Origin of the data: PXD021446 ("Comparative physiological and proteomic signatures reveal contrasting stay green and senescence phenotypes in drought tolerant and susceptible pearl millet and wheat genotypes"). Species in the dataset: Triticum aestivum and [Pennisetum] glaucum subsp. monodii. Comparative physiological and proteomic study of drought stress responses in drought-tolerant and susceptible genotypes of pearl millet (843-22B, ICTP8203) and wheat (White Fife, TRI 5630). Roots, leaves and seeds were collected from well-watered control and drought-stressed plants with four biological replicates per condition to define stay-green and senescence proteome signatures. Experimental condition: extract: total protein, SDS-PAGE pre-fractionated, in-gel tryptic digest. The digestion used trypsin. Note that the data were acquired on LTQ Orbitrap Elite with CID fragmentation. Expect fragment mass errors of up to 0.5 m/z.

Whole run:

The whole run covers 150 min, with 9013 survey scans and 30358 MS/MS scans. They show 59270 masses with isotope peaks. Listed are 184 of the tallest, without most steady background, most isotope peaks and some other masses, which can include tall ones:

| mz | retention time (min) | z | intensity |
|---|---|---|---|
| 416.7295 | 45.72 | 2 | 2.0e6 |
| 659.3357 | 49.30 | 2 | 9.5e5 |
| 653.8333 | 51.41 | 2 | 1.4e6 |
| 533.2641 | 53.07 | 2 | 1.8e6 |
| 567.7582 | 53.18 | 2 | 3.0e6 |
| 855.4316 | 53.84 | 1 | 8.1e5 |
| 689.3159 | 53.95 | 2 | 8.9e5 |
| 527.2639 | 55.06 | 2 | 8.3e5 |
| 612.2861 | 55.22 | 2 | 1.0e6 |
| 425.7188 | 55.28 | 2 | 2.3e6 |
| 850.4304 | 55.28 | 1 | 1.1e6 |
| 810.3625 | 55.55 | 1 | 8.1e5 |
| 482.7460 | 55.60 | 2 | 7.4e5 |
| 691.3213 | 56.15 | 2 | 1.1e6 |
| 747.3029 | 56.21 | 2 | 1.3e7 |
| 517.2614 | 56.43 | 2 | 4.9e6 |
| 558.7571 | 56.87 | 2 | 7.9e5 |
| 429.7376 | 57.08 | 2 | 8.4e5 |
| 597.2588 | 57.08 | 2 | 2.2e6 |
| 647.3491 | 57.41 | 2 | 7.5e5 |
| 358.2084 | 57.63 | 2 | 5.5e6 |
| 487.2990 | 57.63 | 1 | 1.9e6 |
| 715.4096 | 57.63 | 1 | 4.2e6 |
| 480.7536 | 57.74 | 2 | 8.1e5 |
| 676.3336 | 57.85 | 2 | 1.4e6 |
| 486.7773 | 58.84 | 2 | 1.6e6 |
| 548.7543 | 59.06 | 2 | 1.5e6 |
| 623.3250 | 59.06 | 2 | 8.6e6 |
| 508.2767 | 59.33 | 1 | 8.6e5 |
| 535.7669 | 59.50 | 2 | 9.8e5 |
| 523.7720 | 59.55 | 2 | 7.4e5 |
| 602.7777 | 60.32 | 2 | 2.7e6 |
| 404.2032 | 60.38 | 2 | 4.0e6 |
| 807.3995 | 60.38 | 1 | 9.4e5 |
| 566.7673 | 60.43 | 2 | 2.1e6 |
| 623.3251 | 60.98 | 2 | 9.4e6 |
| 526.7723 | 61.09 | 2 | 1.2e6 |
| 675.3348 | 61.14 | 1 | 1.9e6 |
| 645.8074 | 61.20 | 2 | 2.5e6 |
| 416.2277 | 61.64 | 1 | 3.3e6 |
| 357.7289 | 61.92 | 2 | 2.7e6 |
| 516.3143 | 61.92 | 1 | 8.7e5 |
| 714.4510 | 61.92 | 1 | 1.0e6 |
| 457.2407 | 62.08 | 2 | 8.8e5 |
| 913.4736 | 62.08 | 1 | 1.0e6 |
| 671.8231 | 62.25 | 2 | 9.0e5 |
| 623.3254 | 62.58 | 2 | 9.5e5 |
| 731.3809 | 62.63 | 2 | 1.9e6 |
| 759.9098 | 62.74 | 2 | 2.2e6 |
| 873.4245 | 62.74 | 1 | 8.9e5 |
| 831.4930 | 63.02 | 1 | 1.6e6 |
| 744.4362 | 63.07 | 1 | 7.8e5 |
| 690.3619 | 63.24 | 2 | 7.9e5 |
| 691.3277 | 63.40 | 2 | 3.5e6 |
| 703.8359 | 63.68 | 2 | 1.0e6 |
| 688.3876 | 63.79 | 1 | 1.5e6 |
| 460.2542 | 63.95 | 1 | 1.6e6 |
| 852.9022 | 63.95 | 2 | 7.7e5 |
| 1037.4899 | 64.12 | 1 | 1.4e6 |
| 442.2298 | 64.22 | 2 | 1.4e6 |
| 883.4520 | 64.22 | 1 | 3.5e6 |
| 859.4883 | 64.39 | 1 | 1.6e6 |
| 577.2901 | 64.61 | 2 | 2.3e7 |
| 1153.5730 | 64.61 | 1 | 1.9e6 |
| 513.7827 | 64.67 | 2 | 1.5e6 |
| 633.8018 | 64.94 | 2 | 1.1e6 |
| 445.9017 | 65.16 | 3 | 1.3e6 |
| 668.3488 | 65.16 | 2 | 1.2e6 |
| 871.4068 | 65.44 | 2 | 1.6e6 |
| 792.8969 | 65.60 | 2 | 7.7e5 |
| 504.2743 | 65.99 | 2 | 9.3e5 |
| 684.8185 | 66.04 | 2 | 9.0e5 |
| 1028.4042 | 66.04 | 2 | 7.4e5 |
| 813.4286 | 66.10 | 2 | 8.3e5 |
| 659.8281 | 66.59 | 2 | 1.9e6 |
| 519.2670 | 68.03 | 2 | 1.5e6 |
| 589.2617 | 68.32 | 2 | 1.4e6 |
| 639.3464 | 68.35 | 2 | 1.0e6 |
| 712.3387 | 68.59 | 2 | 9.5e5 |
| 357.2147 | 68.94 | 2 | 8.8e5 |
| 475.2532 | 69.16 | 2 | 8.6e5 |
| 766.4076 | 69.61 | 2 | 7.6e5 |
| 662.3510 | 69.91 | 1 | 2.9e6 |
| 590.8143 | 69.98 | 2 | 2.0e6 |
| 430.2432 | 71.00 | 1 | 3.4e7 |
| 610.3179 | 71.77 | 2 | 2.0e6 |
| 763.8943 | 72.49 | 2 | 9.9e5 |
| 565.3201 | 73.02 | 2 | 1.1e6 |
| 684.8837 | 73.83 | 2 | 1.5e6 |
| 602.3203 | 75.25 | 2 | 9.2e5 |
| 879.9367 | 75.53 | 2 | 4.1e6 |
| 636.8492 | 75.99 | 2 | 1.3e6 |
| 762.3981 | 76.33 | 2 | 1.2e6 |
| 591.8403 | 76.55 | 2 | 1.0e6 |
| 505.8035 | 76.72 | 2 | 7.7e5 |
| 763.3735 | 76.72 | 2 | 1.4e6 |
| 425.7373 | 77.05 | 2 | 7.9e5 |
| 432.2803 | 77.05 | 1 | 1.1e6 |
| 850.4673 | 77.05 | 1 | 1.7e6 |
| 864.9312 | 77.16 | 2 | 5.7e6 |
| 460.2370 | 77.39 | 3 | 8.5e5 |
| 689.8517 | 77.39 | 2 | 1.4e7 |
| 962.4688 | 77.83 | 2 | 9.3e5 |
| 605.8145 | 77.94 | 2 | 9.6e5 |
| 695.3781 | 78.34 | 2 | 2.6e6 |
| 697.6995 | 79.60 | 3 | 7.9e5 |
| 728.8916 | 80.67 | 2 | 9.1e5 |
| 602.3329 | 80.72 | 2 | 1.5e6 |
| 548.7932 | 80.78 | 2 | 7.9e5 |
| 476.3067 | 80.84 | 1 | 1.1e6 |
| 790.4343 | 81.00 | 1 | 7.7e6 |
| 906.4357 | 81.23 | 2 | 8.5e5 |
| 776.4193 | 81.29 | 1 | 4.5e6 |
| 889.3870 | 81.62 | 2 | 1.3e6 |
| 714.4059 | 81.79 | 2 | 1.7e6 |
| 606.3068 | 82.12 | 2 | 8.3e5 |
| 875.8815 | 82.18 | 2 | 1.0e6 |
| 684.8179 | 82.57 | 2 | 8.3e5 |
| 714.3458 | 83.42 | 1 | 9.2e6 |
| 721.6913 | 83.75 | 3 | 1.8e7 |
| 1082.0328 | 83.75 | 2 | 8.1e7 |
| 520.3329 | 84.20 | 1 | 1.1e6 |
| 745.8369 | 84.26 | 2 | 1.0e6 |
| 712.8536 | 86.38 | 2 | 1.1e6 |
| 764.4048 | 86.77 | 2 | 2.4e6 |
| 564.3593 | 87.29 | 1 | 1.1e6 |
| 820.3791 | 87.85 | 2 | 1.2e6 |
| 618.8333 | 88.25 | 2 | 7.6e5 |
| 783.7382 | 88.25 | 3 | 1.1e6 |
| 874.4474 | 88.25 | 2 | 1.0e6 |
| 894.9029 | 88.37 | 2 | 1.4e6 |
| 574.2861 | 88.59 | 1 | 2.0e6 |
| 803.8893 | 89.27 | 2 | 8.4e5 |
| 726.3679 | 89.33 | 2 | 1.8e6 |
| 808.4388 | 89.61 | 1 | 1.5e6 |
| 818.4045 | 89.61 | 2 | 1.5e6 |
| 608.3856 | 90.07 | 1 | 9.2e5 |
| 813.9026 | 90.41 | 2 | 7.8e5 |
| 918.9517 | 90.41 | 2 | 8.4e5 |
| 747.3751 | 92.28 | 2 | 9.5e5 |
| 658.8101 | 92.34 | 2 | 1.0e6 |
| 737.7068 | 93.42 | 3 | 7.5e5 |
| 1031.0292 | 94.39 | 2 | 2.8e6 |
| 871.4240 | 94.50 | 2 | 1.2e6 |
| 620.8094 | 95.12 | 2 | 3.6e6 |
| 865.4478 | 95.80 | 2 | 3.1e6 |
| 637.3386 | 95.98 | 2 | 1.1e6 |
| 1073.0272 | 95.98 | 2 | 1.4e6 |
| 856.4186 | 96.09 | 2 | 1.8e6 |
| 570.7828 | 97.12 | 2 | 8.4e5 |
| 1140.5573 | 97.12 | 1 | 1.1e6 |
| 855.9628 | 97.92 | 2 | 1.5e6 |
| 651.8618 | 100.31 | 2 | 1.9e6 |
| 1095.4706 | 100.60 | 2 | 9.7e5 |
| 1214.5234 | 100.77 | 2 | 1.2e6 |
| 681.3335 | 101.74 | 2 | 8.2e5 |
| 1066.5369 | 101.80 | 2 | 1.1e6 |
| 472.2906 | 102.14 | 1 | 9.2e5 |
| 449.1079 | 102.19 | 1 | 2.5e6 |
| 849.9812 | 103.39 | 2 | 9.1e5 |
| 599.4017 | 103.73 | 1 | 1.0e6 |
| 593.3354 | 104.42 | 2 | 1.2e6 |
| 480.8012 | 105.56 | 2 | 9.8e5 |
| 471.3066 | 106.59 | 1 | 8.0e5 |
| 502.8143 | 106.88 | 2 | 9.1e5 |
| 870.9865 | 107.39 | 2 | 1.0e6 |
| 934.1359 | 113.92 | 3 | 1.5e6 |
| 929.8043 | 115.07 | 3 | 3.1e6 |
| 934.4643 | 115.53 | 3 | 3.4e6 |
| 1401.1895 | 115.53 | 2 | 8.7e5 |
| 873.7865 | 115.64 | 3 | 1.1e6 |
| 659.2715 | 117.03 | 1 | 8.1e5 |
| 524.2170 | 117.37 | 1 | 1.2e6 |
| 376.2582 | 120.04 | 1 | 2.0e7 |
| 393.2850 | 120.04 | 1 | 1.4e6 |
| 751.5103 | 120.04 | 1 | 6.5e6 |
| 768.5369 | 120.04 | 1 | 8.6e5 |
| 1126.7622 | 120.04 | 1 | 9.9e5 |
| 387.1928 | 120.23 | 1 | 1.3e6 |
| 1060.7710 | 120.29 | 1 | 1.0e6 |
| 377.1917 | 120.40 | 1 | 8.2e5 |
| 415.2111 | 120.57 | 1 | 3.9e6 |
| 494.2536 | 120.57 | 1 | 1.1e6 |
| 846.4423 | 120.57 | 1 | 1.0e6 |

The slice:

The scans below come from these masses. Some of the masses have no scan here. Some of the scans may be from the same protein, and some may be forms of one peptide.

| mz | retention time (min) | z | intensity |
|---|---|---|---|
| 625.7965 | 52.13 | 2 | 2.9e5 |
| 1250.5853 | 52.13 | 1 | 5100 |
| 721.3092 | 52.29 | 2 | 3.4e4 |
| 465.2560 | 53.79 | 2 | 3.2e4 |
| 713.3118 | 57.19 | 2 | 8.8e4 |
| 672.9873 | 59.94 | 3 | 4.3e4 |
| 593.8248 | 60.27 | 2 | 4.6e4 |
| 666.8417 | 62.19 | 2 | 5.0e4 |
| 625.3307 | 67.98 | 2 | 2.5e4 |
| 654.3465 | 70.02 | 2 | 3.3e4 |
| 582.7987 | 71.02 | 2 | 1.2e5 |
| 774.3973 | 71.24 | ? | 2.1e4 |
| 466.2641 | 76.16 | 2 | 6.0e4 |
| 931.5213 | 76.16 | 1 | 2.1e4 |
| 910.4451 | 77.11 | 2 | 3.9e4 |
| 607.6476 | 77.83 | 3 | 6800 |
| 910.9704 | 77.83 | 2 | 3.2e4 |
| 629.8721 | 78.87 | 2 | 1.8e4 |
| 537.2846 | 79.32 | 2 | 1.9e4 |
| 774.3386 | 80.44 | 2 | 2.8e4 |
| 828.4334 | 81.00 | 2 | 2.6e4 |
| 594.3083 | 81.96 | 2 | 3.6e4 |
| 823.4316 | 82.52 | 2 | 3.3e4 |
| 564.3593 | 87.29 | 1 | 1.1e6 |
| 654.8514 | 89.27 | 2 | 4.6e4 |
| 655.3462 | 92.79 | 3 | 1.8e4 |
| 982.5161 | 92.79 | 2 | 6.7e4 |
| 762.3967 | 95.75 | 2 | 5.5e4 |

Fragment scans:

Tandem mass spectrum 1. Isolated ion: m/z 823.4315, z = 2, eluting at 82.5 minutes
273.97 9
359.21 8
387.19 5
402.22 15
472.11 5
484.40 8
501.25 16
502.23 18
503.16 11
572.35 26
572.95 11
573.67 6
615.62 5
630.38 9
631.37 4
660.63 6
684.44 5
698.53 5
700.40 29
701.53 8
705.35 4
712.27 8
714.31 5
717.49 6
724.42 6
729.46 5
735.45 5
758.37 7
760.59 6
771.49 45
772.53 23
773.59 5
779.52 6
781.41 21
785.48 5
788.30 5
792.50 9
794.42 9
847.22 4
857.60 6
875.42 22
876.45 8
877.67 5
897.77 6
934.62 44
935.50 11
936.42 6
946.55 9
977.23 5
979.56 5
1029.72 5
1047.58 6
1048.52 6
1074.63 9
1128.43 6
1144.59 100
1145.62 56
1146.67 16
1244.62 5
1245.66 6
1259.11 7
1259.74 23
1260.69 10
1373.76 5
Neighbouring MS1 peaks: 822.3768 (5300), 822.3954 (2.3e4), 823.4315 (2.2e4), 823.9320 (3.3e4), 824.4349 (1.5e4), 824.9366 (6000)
Leading candidate: SEGLDPLYAQAVQVR (confidence 99%)
Protein: DUF7963 domain-containing protein (CFC21_027583, A0A9R1ENP0, Triticum aestivum)
Fragment assignments:
- 273.97: b(3)
- 359.21: a(4)
- 387.19: b(4)
- 402.22: y(3)
- 484.40: b(5)-H2O or y(4)-NH3
- 501.25: y(4)
- 502.23: b(5)
- 572.35: y(5)
- 572.95: y(10)²⁺
- 630.38: y(11)²⁺
- 684.44: a(7)
- 700.40: y(6)
- 701.53: y(6) isotope
- 712.27: b(7)
- 771.49: y(7)
- 772.53: y(7) isotope
- 857.60: b(8)-H2O
- 875.42: b(8)
- 876.45: b(8) isotope
- 934.62: y(8)
- 935.50: y(8) isotope
- 946.55: b(9)
- 1047.58: y(9)
- 1074.63: b(10)
- 1128.43: b(11)-NH3
- 1144.59: y(10)
- 1244.62: b(12)
- 1259.74: y(11)
- 1260.69: y(11) isotope

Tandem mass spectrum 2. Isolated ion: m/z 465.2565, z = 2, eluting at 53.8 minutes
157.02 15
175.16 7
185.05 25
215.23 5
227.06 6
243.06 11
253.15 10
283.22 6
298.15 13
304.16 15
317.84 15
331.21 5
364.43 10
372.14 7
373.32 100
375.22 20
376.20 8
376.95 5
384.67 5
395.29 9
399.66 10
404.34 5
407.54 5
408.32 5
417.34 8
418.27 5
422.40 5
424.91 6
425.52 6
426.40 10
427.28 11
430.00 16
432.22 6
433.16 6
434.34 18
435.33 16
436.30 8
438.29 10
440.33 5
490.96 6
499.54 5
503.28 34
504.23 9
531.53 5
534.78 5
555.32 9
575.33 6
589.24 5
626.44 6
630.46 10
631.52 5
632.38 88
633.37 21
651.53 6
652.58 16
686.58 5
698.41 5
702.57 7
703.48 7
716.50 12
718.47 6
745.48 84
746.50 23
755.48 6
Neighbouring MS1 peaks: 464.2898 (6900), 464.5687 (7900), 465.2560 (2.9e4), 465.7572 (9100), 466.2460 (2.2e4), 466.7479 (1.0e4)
Leading candidate: ALIEQAER (confidence 50%) / ALLEQAER (confidence 50%)
Leucine and isoleucine cannot be told apart here.
Protein: Ornithine aminotransferase (LOC123122724, A0A3B6MXE9, Triticum aestivum)
Fragment assignments for the leading candidate:
- 175.16: y(1)
- 185.05: b(2)
- 298.15: b(3)
- 304.16: y(2)
- 373.32: y(6)²⁺
- 375.22: y(3)
- 427.28: b(4)
- 430.00: y(7)²⁺
- 503.28: y(4)
- 504.23: y(4) isotope
- 555.32: b(5)
- 626.44: b(6)
- 632.38: y(5)
- 633.37: y(5) isotope
- 745.48: y(6)
- 746.50: y(6) isotope
- 755.48: b(7)

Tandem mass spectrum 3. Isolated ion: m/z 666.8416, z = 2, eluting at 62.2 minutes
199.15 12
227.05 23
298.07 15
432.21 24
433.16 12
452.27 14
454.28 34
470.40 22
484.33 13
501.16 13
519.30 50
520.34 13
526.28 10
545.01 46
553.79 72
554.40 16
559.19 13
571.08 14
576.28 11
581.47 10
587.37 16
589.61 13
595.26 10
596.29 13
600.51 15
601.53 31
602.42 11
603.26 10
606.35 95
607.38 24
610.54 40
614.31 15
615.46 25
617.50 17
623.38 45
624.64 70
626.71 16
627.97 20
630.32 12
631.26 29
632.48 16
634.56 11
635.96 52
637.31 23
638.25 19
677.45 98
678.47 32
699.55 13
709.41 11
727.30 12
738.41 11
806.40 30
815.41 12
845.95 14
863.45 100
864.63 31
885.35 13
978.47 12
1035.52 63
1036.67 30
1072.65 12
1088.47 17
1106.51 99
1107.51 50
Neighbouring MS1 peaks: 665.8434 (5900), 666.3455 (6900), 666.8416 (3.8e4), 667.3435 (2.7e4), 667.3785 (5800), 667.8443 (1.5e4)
Leading candidate: LLAGDGEASSGLSR (confidence 99%)
Protein: O-methyltransferase domain-containing protein (LOC123063009, A0A3B5Y4N2, Triticum aestivum)
Fragment assignments:
- 199.15: a(2)
- 227.05: b(2)
- 432.21: y(4) or y(9)²⁺
- 452.27: b(5)-H2O
- 470.40: b(5)
- 519.30: y(5)
- 520.34: y(5) isotope
- 553.79: y(12)²⁺
- 606.35: y(6)
- 607.38: y(6) isotope
- 610.54: y(13)²⁺
- 677.45: y(7)
- 678.47: y(7) isotope
- 709.41: b(8)-H2O
- 727.30: b(8)
- 806.40: y(8)
- 863.45: y(9)
- 864.63: y(9) isotope
- 978.47: y(10)
- 1035.52: y(11)
- 1036.67: y(11) isotope
- 1088.47: y(12)-H2O
- 1106.51: y(12)
- 1107.51: y(12) isotope

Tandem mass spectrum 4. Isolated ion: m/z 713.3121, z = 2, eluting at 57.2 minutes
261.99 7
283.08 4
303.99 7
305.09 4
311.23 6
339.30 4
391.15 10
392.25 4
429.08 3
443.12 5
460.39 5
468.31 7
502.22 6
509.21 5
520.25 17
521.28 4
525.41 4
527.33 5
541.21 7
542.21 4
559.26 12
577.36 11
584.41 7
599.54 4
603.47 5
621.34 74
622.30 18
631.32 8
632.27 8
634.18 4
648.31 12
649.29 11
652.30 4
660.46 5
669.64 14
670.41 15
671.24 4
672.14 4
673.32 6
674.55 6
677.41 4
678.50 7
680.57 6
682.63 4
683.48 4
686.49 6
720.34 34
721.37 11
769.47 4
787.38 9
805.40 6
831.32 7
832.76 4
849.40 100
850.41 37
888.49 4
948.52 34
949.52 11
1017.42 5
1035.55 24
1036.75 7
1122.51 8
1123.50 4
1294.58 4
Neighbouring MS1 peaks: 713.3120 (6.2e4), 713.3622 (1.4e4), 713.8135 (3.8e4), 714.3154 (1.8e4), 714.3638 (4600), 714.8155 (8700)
Leading candidate: MGDSSVEVTEESR (confidence 99%)
Protein: STI1 domain-containing protein (LOC123142902, A0A3B6Q8S1, Triticum aestivum)
Fragment assignments:
- 303.99: b(3)
- 391.15: b(4) or y(3)
- 502.22: y(4)-H2O
- 520.25: y(4)
- 521.28: y(4) isotope
- 559.26: b(6)-H2O
- 577.36: b(6)
- 621.34: y(5)
- 622.30: y(5) isotope
- 720.34: y(6)
- 721.37: y(6) isotope
- 787.38: b(8)-H2O
- 805.40: b(8)
- 831.32: y(7)-H2O
- 849.40: y(7)
- 850.41: y(7) isotope
- 888.49: b(9)-H2O
- 948.52: y(8)
- 949.52: y(8) isotope
- 1035.55: y(9)
- 1036.75: y(9) isotope
- 1122.51: y(10)
- 1123.50: y(10) isotope
- 1294.58: y(12)

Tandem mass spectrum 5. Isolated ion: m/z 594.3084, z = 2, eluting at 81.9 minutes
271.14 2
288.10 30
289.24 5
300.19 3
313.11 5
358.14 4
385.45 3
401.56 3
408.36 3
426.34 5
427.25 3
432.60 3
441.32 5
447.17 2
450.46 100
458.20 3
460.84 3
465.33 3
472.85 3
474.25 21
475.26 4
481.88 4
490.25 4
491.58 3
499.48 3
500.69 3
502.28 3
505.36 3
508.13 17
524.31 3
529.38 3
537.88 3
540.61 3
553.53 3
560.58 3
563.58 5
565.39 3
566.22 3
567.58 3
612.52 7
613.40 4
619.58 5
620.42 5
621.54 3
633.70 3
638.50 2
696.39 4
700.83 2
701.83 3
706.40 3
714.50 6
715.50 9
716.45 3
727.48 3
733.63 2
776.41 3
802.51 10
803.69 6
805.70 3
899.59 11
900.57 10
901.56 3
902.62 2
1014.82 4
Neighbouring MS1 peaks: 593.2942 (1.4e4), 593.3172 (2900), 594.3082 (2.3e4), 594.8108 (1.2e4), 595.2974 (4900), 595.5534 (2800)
Leading candidate: [Acetyl]-MDPSKLGELR (confidence 98%)
Protein: STI1 domain-containing protein (LOC123142902, A0A3B6Q8S1, Triticum aestivum)
Fragment assignments:
- 288.10: y(2)
- 450.46: y(8)²⁺
- 474.25: y(4)
- 475.26: y(4) isotope
- 508.13: y(9)²⁺
- 696.39: b(6)-H2O
- 714.50: b(6)
- 715.50: y(6)
- 716.45: y(6) isotope
- 802.51: y(7)
- 803.69: y(7) isotope
- 899.59: y(8)

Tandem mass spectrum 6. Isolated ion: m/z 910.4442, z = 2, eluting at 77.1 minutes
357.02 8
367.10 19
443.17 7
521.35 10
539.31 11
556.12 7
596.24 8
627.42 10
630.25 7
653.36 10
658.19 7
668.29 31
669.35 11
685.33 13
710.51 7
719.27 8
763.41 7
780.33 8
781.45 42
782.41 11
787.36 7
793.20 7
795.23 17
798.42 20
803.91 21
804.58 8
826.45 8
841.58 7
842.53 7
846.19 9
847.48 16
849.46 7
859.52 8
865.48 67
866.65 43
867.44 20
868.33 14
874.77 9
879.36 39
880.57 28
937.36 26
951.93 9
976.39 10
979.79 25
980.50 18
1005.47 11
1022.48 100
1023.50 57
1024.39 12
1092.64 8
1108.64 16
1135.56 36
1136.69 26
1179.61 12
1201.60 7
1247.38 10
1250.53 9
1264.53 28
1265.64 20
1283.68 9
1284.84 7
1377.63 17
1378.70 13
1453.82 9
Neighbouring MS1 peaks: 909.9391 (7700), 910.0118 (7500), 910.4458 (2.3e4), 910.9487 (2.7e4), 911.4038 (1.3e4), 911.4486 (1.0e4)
Leading candidate: unknown

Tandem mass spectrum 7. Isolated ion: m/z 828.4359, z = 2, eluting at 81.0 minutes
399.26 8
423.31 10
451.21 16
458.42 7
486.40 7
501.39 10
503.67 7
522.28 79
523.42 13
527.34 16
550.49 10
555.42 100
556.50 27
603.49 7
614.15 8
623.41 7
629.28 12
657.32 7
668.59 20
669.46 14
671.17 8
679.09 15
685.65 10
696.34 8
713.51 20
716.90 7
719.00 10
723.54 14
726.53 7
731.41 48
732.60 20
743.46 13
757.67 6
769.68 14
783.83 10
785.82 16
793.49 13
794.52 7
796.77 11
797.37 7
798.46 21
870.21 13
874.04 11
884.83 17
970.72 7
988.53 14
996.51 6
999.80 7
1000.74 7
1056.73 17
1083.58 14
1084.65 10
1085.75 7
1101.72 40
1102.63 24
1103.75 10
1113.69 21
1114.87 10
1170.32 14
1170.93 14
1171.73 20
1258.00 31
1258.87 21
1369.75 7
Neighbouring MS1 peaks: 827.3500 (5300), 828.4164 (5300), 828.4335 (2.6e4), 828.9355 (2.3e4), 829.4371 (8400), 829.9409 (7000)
Leading candidate: AVEVSGGGDDTLPAVLR (confidence 99%)
Protein: Uncharacterized protein (CFC21_038136, A0A9R1FCP2, Triticum aestivum)
Fragment assignments:
- 399.26: b(4)
- 486.40: b(5)
- 555.42: y(5)
- 556.50: y(5) isotope
- 657.32: b(8)
- 668.59: y(6)
- 679.09: y(14)²⁺
- 743.46: y(15)²⁺
- 769.68: y(7)
- 884.83: y(8)
- 970.72: b(11)-H2O
- 988.53: b(11)
- 999.80: y(9)
- 1056.73: y(10)
- 1083.58: b(12)-H2O
- 1084.65: b(12)-H2O isotope
- 1101.72: b(12)
- 1102.63: b(12) isotope
- 1113.69: y(11)
- 1114.87: y(11) isotope
- 1170.93: y(12)
- 1258.00: y(13)
- 1258.87: y(13) isotope

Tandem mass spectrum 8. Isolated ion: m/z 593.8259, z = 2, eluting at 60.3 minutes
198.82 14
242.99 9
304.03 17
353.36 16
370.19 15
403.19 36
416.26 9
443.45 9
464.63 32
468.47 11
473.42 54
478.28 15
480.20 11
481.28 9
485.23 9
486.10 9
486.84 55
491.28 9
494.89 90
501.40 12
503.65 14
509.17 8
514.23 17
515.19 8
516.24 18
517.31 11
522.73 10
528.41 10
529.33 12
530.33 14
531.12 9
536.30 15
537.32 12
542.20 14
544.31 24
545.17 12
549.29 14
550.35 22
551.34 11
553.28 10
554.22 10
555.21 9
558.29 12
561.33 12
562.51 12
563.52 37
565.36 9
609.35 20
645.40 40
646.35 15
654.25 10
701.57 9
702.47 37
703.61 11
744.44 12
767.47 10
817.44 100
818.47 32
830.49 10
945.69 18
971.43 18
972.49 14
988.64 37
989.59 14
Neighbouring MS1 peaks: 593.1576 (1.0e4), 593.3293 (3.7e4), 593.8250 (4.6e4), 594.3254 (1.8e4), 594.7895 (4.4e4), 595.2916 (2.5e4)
Leading candidate: VVK[Carbamyl]DEGLVER (confidence 90%)
Protein: Ornithine aminotransferase (LOC123122724, A0A3B6MXE9, Triticum aestivum)
Fragment assignments:
- 304.03: y(2)
- 370.19: b(3)
- 403.19: y(3)
- 485.23: b(4)
- 494.89: y(8)²⁺
- 516.24: y(4)
- 544.31: y(9)²⁺
- 654.25: b(6)-NH3
- 702.47: y(6)
- 703.61: y(6) isotope
- 817.44: y(7)
- 818.47: y(7) isotope
- 988.64: y(8)
- 989.59: y(8) isotope

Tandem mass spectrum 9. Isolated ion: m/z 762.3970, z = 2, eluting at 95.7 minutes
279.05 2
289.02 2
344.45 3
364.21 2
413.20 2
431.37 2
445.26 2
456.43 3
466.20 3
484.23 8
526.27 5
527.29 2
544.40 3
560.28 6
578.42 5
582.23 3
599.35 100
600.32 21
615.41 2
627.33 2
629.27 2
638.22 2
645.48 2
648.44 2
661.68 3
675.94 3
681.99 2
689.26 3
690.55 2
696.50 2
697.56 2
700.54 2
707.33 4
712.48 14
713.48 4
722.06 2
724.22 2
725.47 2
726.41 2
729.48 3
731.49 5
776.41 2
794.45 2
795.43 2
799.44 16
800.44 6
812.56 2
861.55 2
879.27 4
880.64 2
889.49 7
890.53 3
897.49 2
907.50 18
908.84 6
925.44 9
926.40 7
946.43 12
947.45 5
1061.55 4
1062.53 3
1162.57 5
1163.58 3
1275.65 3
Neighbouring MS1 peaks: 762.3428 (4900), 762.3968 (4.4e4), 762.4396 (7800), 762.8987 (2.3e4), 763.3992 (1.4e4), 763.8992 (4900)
Leading candidate: FTLTDFSIPNVNR (confidence 99%)
Protein: Late embryogenesis abundant protein LEA-2 subgroup domain-containing protein (LOC123052528, A0A3B6DB26, Triticum aestivum)
Fragment assignments:
- 289.02: y(2)
- 445.26: b(4)-H2O
- 484.23: y(4)-H2O
- 560.28: b(5)-H2O
- 578.42: b(5)
- 599.35: y(5)
- 600.32: y(5) isotope
- 707.33: b(6)-H2O
- 712.48: y(6)
- 713.48: y(6) isotope
- 725.47: b(6)
- 794.45: b(7)-H2O
- 799.44: y(7)
- 800.44: y(7) isotope
- 897.49: a(8)
- 907.50: b(8)-H2O
- 925.44: b(8)
- 946.43: y(8)
- 947.45: y(8) isotope
- 1061.55: y(9)
- 1062.53: y(9) isotope
- 1162.57: y(10)
- 1163.58: y(10) isotope
- 1275.65: y(11)

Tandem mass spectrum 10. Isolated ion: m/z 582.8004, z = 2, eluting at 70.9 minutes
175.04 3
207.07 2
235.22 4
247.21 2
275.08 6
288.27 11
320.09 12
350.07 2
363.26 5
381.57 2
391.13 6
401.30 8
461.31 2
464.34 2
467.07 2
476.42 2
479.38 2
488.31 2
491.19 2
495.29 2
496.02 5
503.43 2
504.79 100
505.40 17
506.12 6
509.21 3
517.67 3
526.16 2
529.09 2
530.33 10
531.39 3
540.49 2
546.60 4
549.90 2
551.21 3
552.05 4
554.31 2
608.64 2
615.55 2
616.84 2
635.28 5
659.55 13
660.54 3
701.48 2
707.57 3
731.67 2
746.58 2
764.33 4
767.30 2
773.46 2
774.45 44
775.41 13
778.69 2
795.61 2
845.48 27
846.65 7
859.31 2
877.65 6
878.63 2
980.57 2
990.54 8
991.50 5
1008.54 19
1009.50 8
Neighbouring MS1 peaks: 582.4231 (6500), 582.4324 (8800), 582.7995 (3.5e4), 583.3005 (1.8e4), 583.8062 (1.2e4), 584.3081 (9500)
Leading candidate: GVYADEEILR (confidence 99%)
Protein: Eukaryotic translation initiation factor 3 subunit E (CFC21_072153, A0A9R1KTV2, Triticum aestivum)
Fragment assignments:
- 175.04: y(1)
- 288.27: y(2)
- 320.09: b(3)
- 363.26: a(4)
- 391.13: b(4)
- 401.30: y(3)
- 488.31: b(5)-H2O
- 504.79: y(8)²⁺
- 506.12: b(5)
- 530.33: y(4)
- 531.39: y(4) isotope
- 635.28: b(6)
- 659.55: y(5)
- 660.54: y(5) isotope
- 764.33: b(7)
- 774.45: y(6)
- 775.41: y(6) isotope
- 845.48: y(7)
- 846.65: y(7) isotope
- 990.54: b(9)
- 1008.54: y(8)
- 1009.50: y(8) isotope

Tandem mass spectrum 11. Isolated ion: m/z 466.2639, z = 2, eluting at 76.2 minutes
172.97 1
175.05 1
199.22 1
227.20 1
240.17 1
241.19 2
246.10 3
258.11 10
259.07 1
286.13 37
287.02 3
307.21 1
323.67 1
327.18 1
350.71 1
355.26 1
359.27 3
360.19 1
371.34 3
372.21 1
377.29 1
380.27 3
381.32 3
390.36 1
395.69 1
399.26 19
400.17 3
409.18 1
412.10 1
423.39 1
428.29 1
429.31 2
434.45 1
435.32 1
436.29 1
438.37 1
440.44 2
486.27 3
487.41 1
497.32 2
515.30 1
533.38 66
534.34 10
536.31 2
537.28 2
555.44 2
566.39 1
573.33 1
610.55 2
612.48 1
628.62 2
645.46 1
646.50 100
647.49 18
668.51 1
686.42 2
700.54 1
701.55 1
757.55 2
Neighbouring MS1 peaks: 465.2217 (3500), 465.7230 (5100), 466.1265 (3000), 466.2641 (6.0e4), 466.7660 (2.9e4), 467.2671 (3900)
Leading candidate: DGIISSLAR (confidence 99%)
Protein: Alanine aminotransferase 2 (CFC21_022466, A0A9R1EC29, Triticum aestivum)
Fragment assignments:
- 246.10: y(2)
- 258.11: a(3)
- 286.13: b(3)
- 359.27: y(3)
- 380.27: y(7)²⁺
- 381.32: b(4)-H2O
- 399.26: b(4)
- 400.17: b(4) isotope
- 486.27: b(5)
- 487.41: b(5) isotope
- 533.38: y(5)
- 534.34: y(5) isotope
- 646.50: y(6)
- 647.49: y(6) isotope
- 686.42: b(7)

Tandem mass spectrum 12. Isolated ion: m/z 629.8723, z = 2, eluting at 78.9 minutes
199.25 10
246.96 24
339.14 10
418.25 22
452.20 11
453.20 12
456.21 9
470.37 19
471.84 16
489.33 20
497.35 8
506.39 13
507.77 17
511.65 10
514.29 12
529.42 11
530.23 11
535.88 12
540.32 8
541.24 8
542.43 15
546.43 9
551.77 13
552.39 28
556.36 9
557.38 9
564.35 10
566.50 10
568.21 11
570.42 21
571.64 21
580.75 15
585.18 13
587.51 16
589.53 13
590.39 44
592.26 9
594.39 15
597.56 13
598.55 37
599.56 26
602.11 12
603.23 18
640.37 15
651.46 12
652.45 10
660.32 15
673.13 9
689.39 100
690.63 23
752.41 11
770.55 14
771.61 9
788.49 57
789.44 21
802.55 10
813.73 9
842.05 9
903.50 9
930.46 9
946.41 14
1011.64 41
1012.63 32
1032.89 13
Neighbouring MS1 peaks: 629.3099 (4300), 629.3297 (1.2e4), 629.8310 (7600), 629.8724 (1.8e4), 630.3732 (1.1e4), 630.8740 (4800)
Leading candidate: LLETIVTASGVR (confidence 99%)
Protein: VHS domain-containing protein (CFC21_034816, A0A9R1F556, Triticum aestivum)
Fragment assignments:
- 199.25: a(2)
- 418.25: y(4)
- 489.33: y(5)
- 542.43: a(5)
- 552.39: b(5)-H2O
- 570.42: b(5)
- 590.39: y(6)
- 651.46: b(6)-H2O
- 689.39: y(7)
- 752.41: b(7)-H2O
- 770.55: b(7)
- 771.61: b(7) isotope
- 802.55: y(8)
- 903.50: y(9)

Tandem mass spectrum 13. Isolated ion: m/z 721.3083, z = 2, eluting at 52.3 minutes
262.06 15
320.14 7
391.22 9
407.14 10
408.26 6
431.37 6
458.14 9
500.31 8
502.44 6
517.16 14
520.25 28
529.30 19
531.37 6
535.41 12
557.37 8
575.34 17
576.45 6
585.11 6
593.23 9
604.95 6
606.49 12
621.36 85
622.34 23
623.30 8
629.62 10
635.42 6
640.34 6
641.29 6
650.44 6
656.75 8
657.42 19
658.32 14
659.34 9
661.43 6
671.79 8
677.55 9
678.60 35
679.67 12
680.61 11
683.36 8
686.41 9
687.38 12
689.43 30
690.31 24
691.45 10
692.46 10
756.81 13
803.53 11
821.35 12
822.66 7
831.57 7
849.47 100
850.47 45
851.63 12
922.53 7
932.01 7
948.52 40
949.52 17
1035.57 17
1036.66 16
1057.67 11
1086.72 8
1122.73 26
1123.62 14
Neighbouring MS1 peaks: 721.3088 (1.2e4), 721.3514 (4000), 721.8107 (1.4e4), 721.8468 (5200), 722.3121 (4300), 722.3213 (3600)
Compared with scan 4, the neutral mass is about 15.99 Da heavier. Shared peaks include scan 4's y(4), y(5), y(7), y(8), y(9) and y(10). Moved by the same mass: scan 4's b(3) to 320.14, b(6) to 593.23, b(8) to 821.35.
Leading candidate: M[Oxidation]GDSSVEVTEESR (confidence 99%)
Protein: STI1 domain-containing protein (LOC123142902, A0A3B6Q8S1, Triticum aestivum)
Fragment assignments:
- 262.06: y(2)
- 320.14: b(3)
- 391.22: y(3)
- 407.14: b(4)
- 520.25: y(4)
- 575.34: b(6)-H2O
- 576.45: b(6)-H2O isotope
- 593.23: b(6)
- 621.36: y(5)
- 622.34: y(5) isotope
- 821.35: b(8)
- 831.57: y(7)-H2O
- 849.47: y(7)
- 850.47: y(7) isotope
- 922.53: b(9)
- 948.52: y(8)
- 949.52: y(8) isotope
- 1035.57: y(9)
- 1122.73: y(10)
- 1123.62: y(10) isotope

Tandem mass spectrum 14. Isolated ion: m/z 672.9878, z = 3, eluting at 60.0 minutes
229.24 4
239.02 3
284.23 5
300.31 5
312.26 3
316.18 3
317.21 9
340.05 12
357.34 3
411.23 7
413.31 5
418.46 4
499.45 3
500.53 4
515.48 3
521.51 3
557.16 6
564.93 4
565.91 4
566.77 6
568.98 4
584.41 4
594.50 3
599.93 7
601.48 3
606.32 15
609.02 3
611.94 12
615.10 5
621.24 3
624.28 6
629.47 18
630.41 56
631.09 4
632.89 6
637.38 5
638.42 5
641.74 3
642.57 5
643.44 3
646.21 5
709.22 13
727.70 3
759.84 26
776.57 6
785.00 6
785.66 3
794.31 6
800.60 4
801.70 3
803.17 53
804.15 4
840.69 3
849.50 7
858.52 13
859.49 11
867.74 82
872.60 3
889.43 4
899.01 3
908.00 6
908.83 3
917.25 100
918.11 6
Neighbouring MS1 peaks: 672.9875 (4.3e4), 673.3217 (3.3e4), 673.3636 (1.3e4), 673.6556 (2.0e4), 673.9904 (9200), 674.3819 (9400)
Leading candidate: ALVESTSTDHSLDNESGVR (confidence 99%)
Protein: Aspartyl aminopeptidase (LOC123111946, A0A3B6LM17, Triticum aestivum)
Fragment assignments:
- 284.23: b(3)
- 413.31: b(4)
- 611.94: y(17)³⁺
- 709.22: y(13)²⁺
- 759.84: y(14)²⁺
- 803.17: y(15)²⁺
- 858.52: y(16)-H2O²⁺
- 867.74: y(16)²⁺
- 889.43: y(8)
- 917.25: y(17)²⁺

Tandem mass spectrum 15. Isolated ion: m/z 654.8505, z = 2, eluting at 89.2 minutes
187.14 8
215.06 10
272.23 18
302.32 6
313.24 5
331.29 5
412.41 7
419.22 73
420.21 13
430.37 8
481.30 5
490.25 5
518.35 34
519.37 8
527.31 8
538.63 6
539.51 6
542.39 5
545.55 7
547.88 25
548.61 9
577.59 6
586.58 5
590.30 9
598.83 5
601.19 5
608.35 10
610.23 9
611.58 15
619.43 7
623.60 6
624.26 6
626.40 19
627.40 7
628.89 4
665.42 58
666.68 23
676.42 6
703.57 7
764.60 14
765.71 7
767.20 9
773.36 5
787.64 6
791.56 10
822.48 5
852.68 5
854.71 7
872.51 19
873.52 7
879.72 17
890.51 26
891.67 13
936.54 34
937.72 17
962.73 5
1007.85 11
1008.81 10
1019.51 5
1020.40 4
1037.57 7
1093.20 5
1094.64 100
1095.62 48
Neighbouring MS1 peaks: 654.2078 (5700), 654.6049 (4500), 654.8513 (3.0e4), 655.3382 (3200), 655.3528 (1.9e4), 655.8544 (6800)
Leading candidate: TISAGDVFVFPR (confidence 99%)
Protein: Germin-like protein (CFC21_005627, A0A9R1IP93, Triticum aestivum)
Fragment assignments:
- 187.14: a(2)
- 215.06: b(2)
- 272.23: y(2)
- 302.32: b(3)
- 412.41: b(5)-H2O
- 419.22: y(3)
- 420.21: y(3) isotope
- 430.37: b(5)
- 518.35: y(4)
- 519.37: y(4) isotope
- 527.31: b(6)-H2O
- 547.88: y(10)²⁺
- 626.40: b(7)-H2O
- 627.40: b(7)-H2O isotope
- 665.42: y(5)
- 764.60: y(6)
- 765.71: y(6) isotope
- 773.36: b(8)-H2O
- 791.56: b(8)
- 872.51: b(9)-H2O
- 873.52: b(9)-H2O isotope
- 879.72: y(7)
- 890.51: b(9)
- 891.67: b(9) isotope
- 936.54: y(8)
- 937.72: y(8) isotope
- 1019.51: b(10)-H2O
- 1037.57: b(10)
- 1094.64: y(10)
- 1095.62: y(10) isotope

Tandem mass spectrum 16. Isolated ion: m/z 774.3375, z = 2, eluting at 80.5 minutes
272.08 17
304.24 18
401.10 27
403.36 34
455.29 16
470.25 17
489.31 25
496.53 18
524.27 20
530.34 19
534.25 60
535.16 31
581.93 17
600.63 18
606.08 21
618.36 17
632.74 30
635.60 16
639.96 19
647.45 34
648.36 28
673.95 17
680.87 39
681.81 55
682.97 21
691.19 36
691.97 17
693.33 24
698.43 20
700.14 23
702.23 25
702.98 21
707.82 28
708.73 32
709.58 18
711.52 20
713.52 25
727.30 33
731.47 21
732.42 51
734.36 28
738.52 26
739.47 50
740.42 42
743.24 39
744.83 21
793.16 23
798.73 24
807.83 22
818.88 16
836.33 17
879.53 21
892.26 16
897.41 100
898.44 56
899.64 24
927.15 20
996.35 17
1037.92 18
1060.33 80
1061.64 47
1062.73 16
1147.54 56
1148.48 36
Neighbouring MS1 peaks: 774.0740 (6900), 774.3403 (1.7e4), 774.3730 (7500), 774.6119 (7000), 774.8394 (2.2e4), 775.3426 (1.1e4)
Leading candidate: VGDESYESFMVER (confidence 99%)
Protein: Alanine aminotransferase 2 (CFC21_022466, A0A9R1EC29, Triticum aestivum)
Fragment assignments:
- 272.08: b(3)
- 304.24: y(2)
- 401.10: b(4)
- 403.36: y(3)
- 470.25: b(5)-H2O
- 534.25: y(4)
- 897.41: y(7)
- 898.44: y(7) isotope
- 996.35: b(9)-H2O
- 1060.33: y(8)
- 1147.54: y(9)
- 1148.48: y(9) isotope

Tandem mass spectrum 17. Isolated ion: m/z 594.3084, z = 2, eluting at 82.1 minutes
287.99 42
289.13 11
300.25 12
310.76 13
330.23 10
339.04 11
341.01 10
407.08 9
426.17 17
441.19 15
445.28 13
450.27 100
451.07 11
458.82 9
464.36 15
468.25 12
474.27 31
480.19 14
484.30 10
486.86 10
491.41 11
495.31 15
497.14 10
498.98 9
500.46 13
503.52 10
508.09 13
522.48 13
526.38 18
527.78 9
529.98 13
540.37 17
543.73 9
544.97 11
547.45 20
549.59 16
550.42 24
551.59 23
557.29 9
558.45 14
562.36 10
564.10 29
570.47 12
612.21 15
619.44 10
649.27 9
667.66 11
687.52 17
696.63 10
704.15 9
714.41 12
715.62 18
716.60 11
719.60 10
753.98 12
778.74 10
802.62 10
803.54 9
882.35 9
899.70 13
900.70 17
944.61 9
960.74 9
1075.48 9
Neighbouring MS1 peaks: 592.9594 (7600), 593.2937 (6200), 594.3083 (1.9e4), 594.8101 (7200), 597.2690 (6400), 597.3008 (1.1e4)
The same precursor as scan 5 and at about the same time. Shared peaks include that scan's b(6), y(2), y(4), y(6), y(7), y(8) and y(8)²⁺.
Leading candidate: [Acetyl]-MDPSKLGELR (confidence 99%)
Protein: STI1 domain-containing protein (LOC123142902, A0A3B6Q8S1, Triticum aestivum)
Fragment assignments:
- 287.99: y(2)
- 445.28: a(4)
- 450.27: y(8)²⁺
- 474.27: y(4)
- 714.41: b(6)
- 715.62: y(6)
- 716.60: y(6) isotope
- 802.62: y(7)
- 899.70: y(8)

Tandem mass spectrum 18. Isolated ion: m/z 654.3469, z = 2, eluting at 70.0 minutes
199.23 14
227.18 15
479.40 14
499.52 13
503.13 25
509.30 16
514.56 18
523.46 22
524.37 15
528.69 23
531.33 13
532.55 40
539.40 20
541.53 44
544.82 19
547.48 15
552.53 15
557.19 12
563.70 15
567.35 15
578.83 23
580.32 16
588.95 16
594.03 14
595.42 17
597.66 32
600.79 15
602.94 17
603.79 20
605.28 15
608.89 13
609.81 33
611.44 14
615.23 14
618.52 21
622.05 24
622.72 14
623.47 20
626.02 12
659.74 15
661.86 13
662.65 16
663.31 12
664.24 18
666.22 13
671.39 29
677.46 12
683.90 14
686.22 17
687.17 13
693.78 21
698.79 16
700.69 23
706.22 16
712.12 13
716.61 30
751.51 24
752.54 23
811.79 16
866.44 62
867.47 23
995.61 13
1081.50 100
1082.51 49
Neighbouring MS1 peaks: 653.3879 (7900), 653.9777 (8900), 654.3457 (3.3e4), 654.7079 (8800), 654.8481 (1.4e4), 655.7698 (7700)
Leading candidate: LLSQDTFQEVK (confidence 98%)
Protein: GBF-interacting protein 1 N-terminal domain-containing protein (LOC123146468, A0A3B5Z4E5, Triticum aestivum)
Fragment assignments:
- 199.23: a(2)
- 227.18: b(2)
- 503.13: y(4)
- 532.55: y(9)-H2O²⁺
- 541.53: y(9)²⁺
- 557.19: b(5)
- 597.66: y(10)²⁺
- 751.51: y(6)
- 866.44: y(7)
- 867.47: y(7) isotope
- 1081.50: y(9)
- 1082.51: y(9) isotope

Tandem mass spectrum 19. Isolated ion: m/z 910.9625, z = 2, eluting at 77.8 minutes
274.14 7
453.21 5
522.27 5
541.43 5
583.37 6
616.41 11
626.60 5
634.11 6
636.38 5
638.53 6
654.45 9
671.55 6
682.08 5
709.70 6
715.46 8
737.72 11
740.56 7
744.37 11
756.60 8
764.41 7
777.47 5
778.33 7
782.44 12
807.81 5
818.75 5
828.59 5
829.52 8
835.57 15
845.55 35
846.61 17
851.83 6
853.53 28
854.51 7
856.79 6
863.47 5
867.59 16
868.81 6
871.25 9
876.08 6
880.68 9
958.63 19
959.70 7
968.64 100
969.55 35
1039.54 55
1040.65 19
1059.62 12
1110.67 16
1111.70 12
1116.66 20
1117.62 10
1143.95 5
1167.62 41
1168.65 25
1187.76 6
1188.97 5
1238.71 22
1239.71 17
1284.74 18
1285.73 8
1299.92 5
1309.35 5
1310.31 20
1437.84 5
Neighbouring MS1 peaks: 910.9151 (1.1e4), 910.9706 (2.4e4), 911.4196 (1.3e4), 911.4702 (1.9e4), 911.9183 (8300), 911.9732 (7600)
Leading candidate: AIGAAQAAGAAPDAYYALR (confidence 90%)
Protein: Alanine aminotransferase 2 (CFC21_022466, A0A9R1EC29, Triticum aestivum)
Fragment assignments:
- 522.27: y(4)
- 583.37: b(7)
- 636.38: b(8)-H2O
- 654.45: b(8)
- 756.60: y(6)
- 764.41: b(10)-H2O
- 782.44: b(10)
- 835.57: b(11)-H2O
- 853.53: b(11)
- 968.64: y(8)
- 969.55: y(8) isotope
- 1039.54: y(9)
- 1040.65: y(9) isotope
- 1110.67: y(10)
- 1111.70: y(10) isotope
- 1167.62: y(11)
- 1168.65: y(11) isotope
- 1238.71: y(12)
- 1239.71: y(12) isotope
- 1437.84: y(14)

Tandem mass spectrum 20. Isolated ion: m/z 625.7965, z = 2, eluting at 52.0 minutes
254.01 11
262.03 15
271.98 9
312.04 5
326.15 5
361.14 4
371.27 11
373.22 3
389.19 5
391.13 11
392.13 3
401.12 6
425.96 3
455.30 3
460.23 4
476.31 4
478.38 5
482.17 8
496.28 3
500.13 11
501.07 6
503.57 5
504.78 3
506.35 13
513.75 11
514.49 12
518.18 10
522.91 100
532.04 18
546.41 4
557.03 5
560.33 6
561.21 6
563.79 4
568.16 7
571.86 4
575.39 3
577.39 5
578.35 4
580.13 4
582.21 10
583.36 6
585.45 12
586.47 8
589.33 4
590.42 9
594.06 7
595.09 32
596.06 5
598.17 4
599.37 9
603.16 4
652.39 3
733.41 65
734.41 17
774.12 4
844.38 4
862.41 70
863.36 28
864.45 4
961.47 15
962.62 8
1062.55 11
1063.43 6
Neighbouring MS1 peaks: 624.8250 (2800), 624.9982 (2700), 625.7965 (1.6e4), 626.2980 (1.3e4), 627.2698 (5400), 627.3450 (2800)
Leading candidate: TSTVEINDESR (confidence 99%)
Protein: DNA/RNA-binding protein Alba-like domain-containing protein (LOC123077623, A0A3B6GSL2, Triticum aestivum)
Fragment assignments:
- 262.03: y(2) or a(3)
- 271.98: b(3)-H2O
- 361.14: a(4)
- 371.27: b(4)-H2O
- 373.22: y(3)-H2O
- 389.19: b(4)
- 391.13: y(3)
- 392.13: y(3) isotope
- 500.13: b(5)-H2O
- 506.35: y(4)
- 518.18: b(5)
- 522.91: y(9)-H2O²⁺
- 532.04: y(9)²⁺
- 575.39: y(10)²⁺
- 733.41: y(6)
- 734.41: y(6) isotope
- 844.38: y(7)-H2O
- 862.41: y(7)
- 863.36: y(7) isotope
- 961.47: y(8)
- 962.62: y(8) isotope
- 1062.55: y(9)
- 1063.43: y(9) isotope

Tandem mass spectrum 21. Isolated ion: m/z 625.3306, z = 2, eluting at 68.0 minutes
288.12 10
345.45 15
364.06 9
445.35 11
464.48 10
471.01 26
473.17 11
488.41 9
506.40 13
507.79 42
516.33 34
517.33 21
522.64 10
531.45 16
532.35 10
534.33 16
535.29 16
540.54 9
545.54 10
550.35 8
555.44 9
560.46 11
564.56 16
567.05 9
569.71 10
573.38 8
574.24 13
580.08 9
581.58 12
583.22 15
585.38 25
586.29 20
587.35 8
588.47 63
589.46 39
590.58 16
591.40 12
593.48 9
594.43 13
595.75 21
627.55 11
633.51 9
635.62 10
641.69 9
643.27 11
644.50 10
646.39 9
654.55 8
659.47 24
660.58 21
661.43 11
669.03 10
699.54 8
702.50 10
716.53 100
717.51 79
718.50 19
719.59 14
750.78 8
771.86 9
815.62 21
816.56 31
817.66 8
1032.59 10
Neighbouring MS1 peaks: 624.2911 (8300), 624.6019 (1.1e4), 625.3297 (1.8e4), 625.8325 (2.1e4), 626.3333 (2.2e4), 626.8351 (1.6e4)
Leading candidate: FASEVGAGSVGLR (confidence 99%)
Protein: Late embryogenesis abundant protein LEA-2 subgroup domain-containing protein (LOC123052528, A0A3B6DB26, Triticum aestivum)
Fragment assignments:
- 345.45: y(3)
- 506.40: a(5)
- 516.33: b(5)-H2O or y(11)²⁺
- 531.45: y(5)
- 534.33: b(5)
- 573.38: b(6)-H2O
- 588.47: y(6)
- 659.47: y(7)
- 699.54: y(8)-NH3
- 716.53: y(8)
- 815.62: y(9)

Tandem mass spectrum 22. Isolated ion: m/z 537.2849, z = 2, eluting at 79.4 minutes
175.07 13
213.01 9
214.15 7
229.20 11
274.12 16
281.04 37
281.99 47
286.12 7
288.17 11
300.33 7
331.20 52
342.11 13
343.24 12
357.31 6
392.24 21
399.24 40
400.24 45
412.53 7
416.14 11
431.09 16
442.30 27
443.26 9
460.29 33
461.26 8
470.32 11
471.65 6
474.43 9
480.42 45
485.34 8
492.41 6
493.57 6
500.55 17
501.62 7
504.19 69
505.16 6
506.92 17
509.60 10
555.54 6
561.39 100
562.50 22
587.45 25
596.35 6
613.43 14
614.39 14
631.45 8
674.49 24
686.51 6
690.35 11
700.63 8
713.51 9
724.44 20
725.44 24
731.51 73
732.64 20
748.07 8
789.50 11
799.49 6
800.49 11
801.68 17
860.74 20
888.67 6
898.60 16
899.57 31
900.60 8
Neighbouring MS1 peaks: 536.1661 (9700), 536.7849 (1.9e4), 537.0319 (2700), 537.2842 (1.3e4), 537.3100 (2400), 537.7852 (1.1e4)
Leading candidate: [Carbamyl]-AVEGITEGVR (confidence 90%)
Protein: DNA/RNA-binding protein Alba-like domain-containing protein (LOC123077623, A0A3B6GSL2, Triticum aestivum)
Fragment assignments:
- 175.07: y(1)
- 214.15: b(2)
- 274.12: y(2)
- 331.20: y(3)
- 343.24: b(3)
- 357.31: y(7)-H2O²⁺
- 400.24: b(4)
- 431.09: y(8)²⁺
- 442.30: y(4)-H2O
- 443.26: y(4)-H2O isotope
- 460.29: y(4)
- 461.26: y(4) isotope
- 480.42: y(9)²⁺
- 485.34: a(5)
- 561.39: y(5)
- 562.50: y(5) isotope
- 596.35: b(6)-H2O
- 674.49: y(6)
- 713.51: y(7)-H2O
- 725.44: b(7)-H2O
- 731.51: y(7)
- 732.64: y(7) isotope
- 800.49: b(8)
- 899.57: b(9)
- 900.60: b(9) isotope

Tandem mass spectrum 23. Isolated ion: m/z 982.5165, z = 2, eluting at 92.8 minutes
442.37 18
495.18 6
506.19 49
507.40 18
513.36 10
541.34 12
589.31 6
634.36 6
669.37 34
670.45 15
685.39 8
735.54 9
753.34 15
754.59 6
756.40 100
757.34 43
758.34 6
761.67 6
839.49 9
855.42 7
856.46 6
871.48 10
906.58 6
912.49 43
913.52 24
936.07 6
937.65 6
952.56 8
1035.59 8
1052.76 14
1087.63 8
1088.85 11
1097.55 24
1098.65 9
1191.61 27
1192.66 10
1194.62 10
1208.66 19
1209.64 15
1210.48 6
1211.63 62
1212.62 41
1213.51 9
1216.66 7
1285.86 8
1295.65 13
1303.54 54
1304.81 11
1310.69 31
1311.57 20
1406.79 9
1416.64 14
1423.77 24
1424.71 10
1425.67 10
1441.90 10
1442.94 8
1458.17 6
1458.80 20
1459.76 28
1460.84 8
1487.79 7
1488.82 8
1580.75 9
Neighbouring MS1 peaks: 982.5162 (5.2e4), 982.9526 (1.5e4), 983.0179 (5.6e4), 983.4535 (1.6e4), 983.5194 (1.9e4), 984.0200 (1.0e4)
Leading candidate: GLDVGVLVNNAGVSYPYAR (confidence 99%)
Protein: B-keto acyl reductase (CFC21_088289, A0A9R1IIE9, Triticum aestivum)
Fragment assignments:
- 442.37: b(5)
- 506.19: y(4)
- 513.36: a(6)
- 541.34: b(6)
- 669.37: y(5)
- 670.45: y(5) isotope
- 735.54: b(8)-H2O
- 753.34: b(8)
- 756.40: y(6)
- 757.34: y(6) isotope
- 839.49: a(9)
- 855.42: y(7)
- 912.49: y(8)
- 913.52: y(8) isotope
- 1035.59: b(11)-NH3
- 1097.55: y(10)
- 1098.65: y(10) isotope
- 1191.61: b(13)-NH3
- 1192.66: b(13)-NH3 isotope
- 1194.62: y(11)-NH3
- 1208.66: b(13)
- 1209.64: b(13) isotope
- 1211.63: y(11)
- 1212.62: y(11) isotope
- 1295.65: b(14)
- 1310.69: y(12)
- 1311.57: y(12) isotope
- 1406.79: y(13)-NH3
- 1423.77: y(13)
- 1424.71: y(13) isotope
- 1458.80: b(15)

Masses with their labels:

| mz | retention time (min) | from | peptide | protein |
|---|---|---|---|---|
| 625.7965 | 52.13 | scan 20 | TSTVEINDESR | DNA/RNA-binding protein Alba-like domain-containing protein (A0A3B6GSL2) |
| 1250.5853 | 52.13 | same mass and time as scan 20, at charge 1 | TSTVEINDESR | DNA/RNA-binding protein Alba-like domain-containing protein (A0A3B6GSL2) |
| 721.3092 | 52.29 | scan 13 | M[Oxidation]GDSSVEVTEESR | STI1 domain-containing protein (A0A3B6Q8S1) |
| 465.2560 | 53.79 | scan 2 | ALIEQAER (I or L uncertain) | Ornithine aminotransferase (A0A3B6MXE9) |
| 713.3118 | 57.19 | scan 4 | MGDSSVEVTEESR | STI1 domain-containing protein (A0A3B6Q8S1) |
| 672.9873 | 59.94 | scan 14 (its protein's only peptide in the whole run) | ALVESTSTDHSLDNESGVR | Aspartyl aminopeptidase (A0A3B6LM17) (rests on one peptide) |
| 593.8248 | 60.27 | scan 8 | VVK[Carbamyl]DEGLVER | Ornithine aminotransferase (A0A3B6MXE9) |
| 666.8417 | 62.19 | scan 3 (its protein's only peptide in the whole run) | LLAGDGEASSGLSR | O-methyltransferase domain-containing protein (A0A3B5Y4N2) (rests on one peptide) |
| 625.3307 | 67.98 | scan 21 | FASEVGAGSVGLR | Late embryogenesis abundant protein LEA-2 subgroup domain-containing protein (A0A3B6DB26) |
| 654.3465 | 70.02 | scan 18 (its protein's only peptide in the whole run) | LLSQDTFQEVK | GBF-interacting protein 1 N-terminal domain-containing protein (A0A3B5Z4E5) (rests on one peptide) |
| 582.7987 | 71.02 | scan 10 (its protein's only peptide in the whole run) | GVYADEEILR | Eukaryotic translation initiation factor 3 subunit E (A0A9R1KTV2) (rests on one peptide) |
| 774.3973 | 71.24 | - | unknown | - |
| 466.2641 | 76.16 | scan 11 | DGIISSLAR | Alanine aminotransferase 2 (A0A9R1EC29) |
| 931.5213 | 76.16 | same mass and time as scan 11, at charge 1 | DGIISSLAR | Alanine aminotransferase 2 (A0A9R1EC29) |
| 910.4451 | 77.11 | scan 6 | unknown | - |
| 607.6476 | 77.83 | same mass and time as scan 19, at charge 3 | AIGAAQAAGAAPDAYYALR | Alanine aminotransferase 2 (A0A9R1EC29) |
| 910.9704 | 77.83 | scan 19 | AIGAAQAAGAAPDAYYALR | Alanine aminotransferase 2 (A0A9R1EC29) |
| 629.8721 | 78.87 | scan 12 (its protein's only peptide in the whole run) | LLETIVTASGVR | VHS domain-containing protein (A0A9R1F556) (rests on one peptide) |
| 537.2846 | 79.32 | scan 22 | [Carbamyl]-AVEGITEGVR | DNA/RNA-binding protein Alba-like domain-containing protein (A0A3B6GSL2) |
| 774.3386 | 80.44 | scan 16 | VGDESYESFMVER | Alanine aminotransferase 2 (A0A9R1EC29) |
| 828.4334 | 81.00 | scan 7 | AVEVSGGGDDTLPAVLR | Uncharacterized protein (A0A9R1FCP2) |
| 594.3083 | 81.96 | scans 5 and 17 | [Acetyl]-MDPSKLGELR | STI1 domain-containing protein (A0A3B6Q8S1) |
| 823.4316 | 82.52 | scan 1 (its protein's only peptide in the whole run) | SEGLDPLYAQAVQVR | DUF7963 domain-containing protein (A0A9R1ENP0) (rests on one peptide) |
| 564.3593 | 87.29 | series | likely an ethoxylated polymer, in a series with steps of C2H4O | - |
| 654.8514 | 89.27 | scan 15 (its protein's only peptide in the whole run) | TISAGDVFVFPR | Germin-like protein (A0A9R1IP93) (rests on one peptide) |
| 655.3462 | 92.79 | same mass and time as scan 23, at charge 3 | GLDVGVLVNNAGVSYPYAR | B-keto acyl reductase (A0A9R1IIE9) |
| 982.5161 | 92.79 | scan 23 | GLDVGVLVNNAGVSYPYAR | B-keto acyl reductase (A0A9R1IIE9) |
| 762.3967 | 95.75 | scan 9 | FTLTDFSIPNVNR | Late embryogenesis abundant protein LEA-2 subgroup domain-containing protein (A0A3B6DB26) |

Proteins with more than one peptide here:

- Scans 2 and 8: 2 peptides of Ornithine aminotransferase (LOC123122724, A0A3B6MXE9, Triticum aestivum). These scans cover residues 100-107 and 341-350 of its 473 residues.
- Scans 4, 5, 13 and 17: 2 peptides of STI1 domain-containing protein (LOC123142902, A0A3B6Q8S1, Triticum aestivum). These scans cover residues 1-10 and 117-129 of its 436 residues.
- Scans 9 and 21: 2 peptides of Late embryogenesis abundant protein LEA-2 subgroup domain-containing protein (LOC123052528, A0A3B6DB26, Triticum aestivum). These scans cover residues 52-64 and 142-154 of its 202 residues.
- Scans 11, 16 and 19: 3 peptides of Alanine aminotransferase 2 (CFC21_022466, A0A9R1EC29, Triticum aestivum). These scans cover residues 414-435 and 471-489 of its 561 residues.
- Scans 20 and 22: 2 peptides of DNA/RNA-binding protein Alba-like domain-containing protein (LOC123077623, A0A3B6GSL2, Triticum aestivum). These scans cover residues 2-11 and 108-118 of its 155 residues.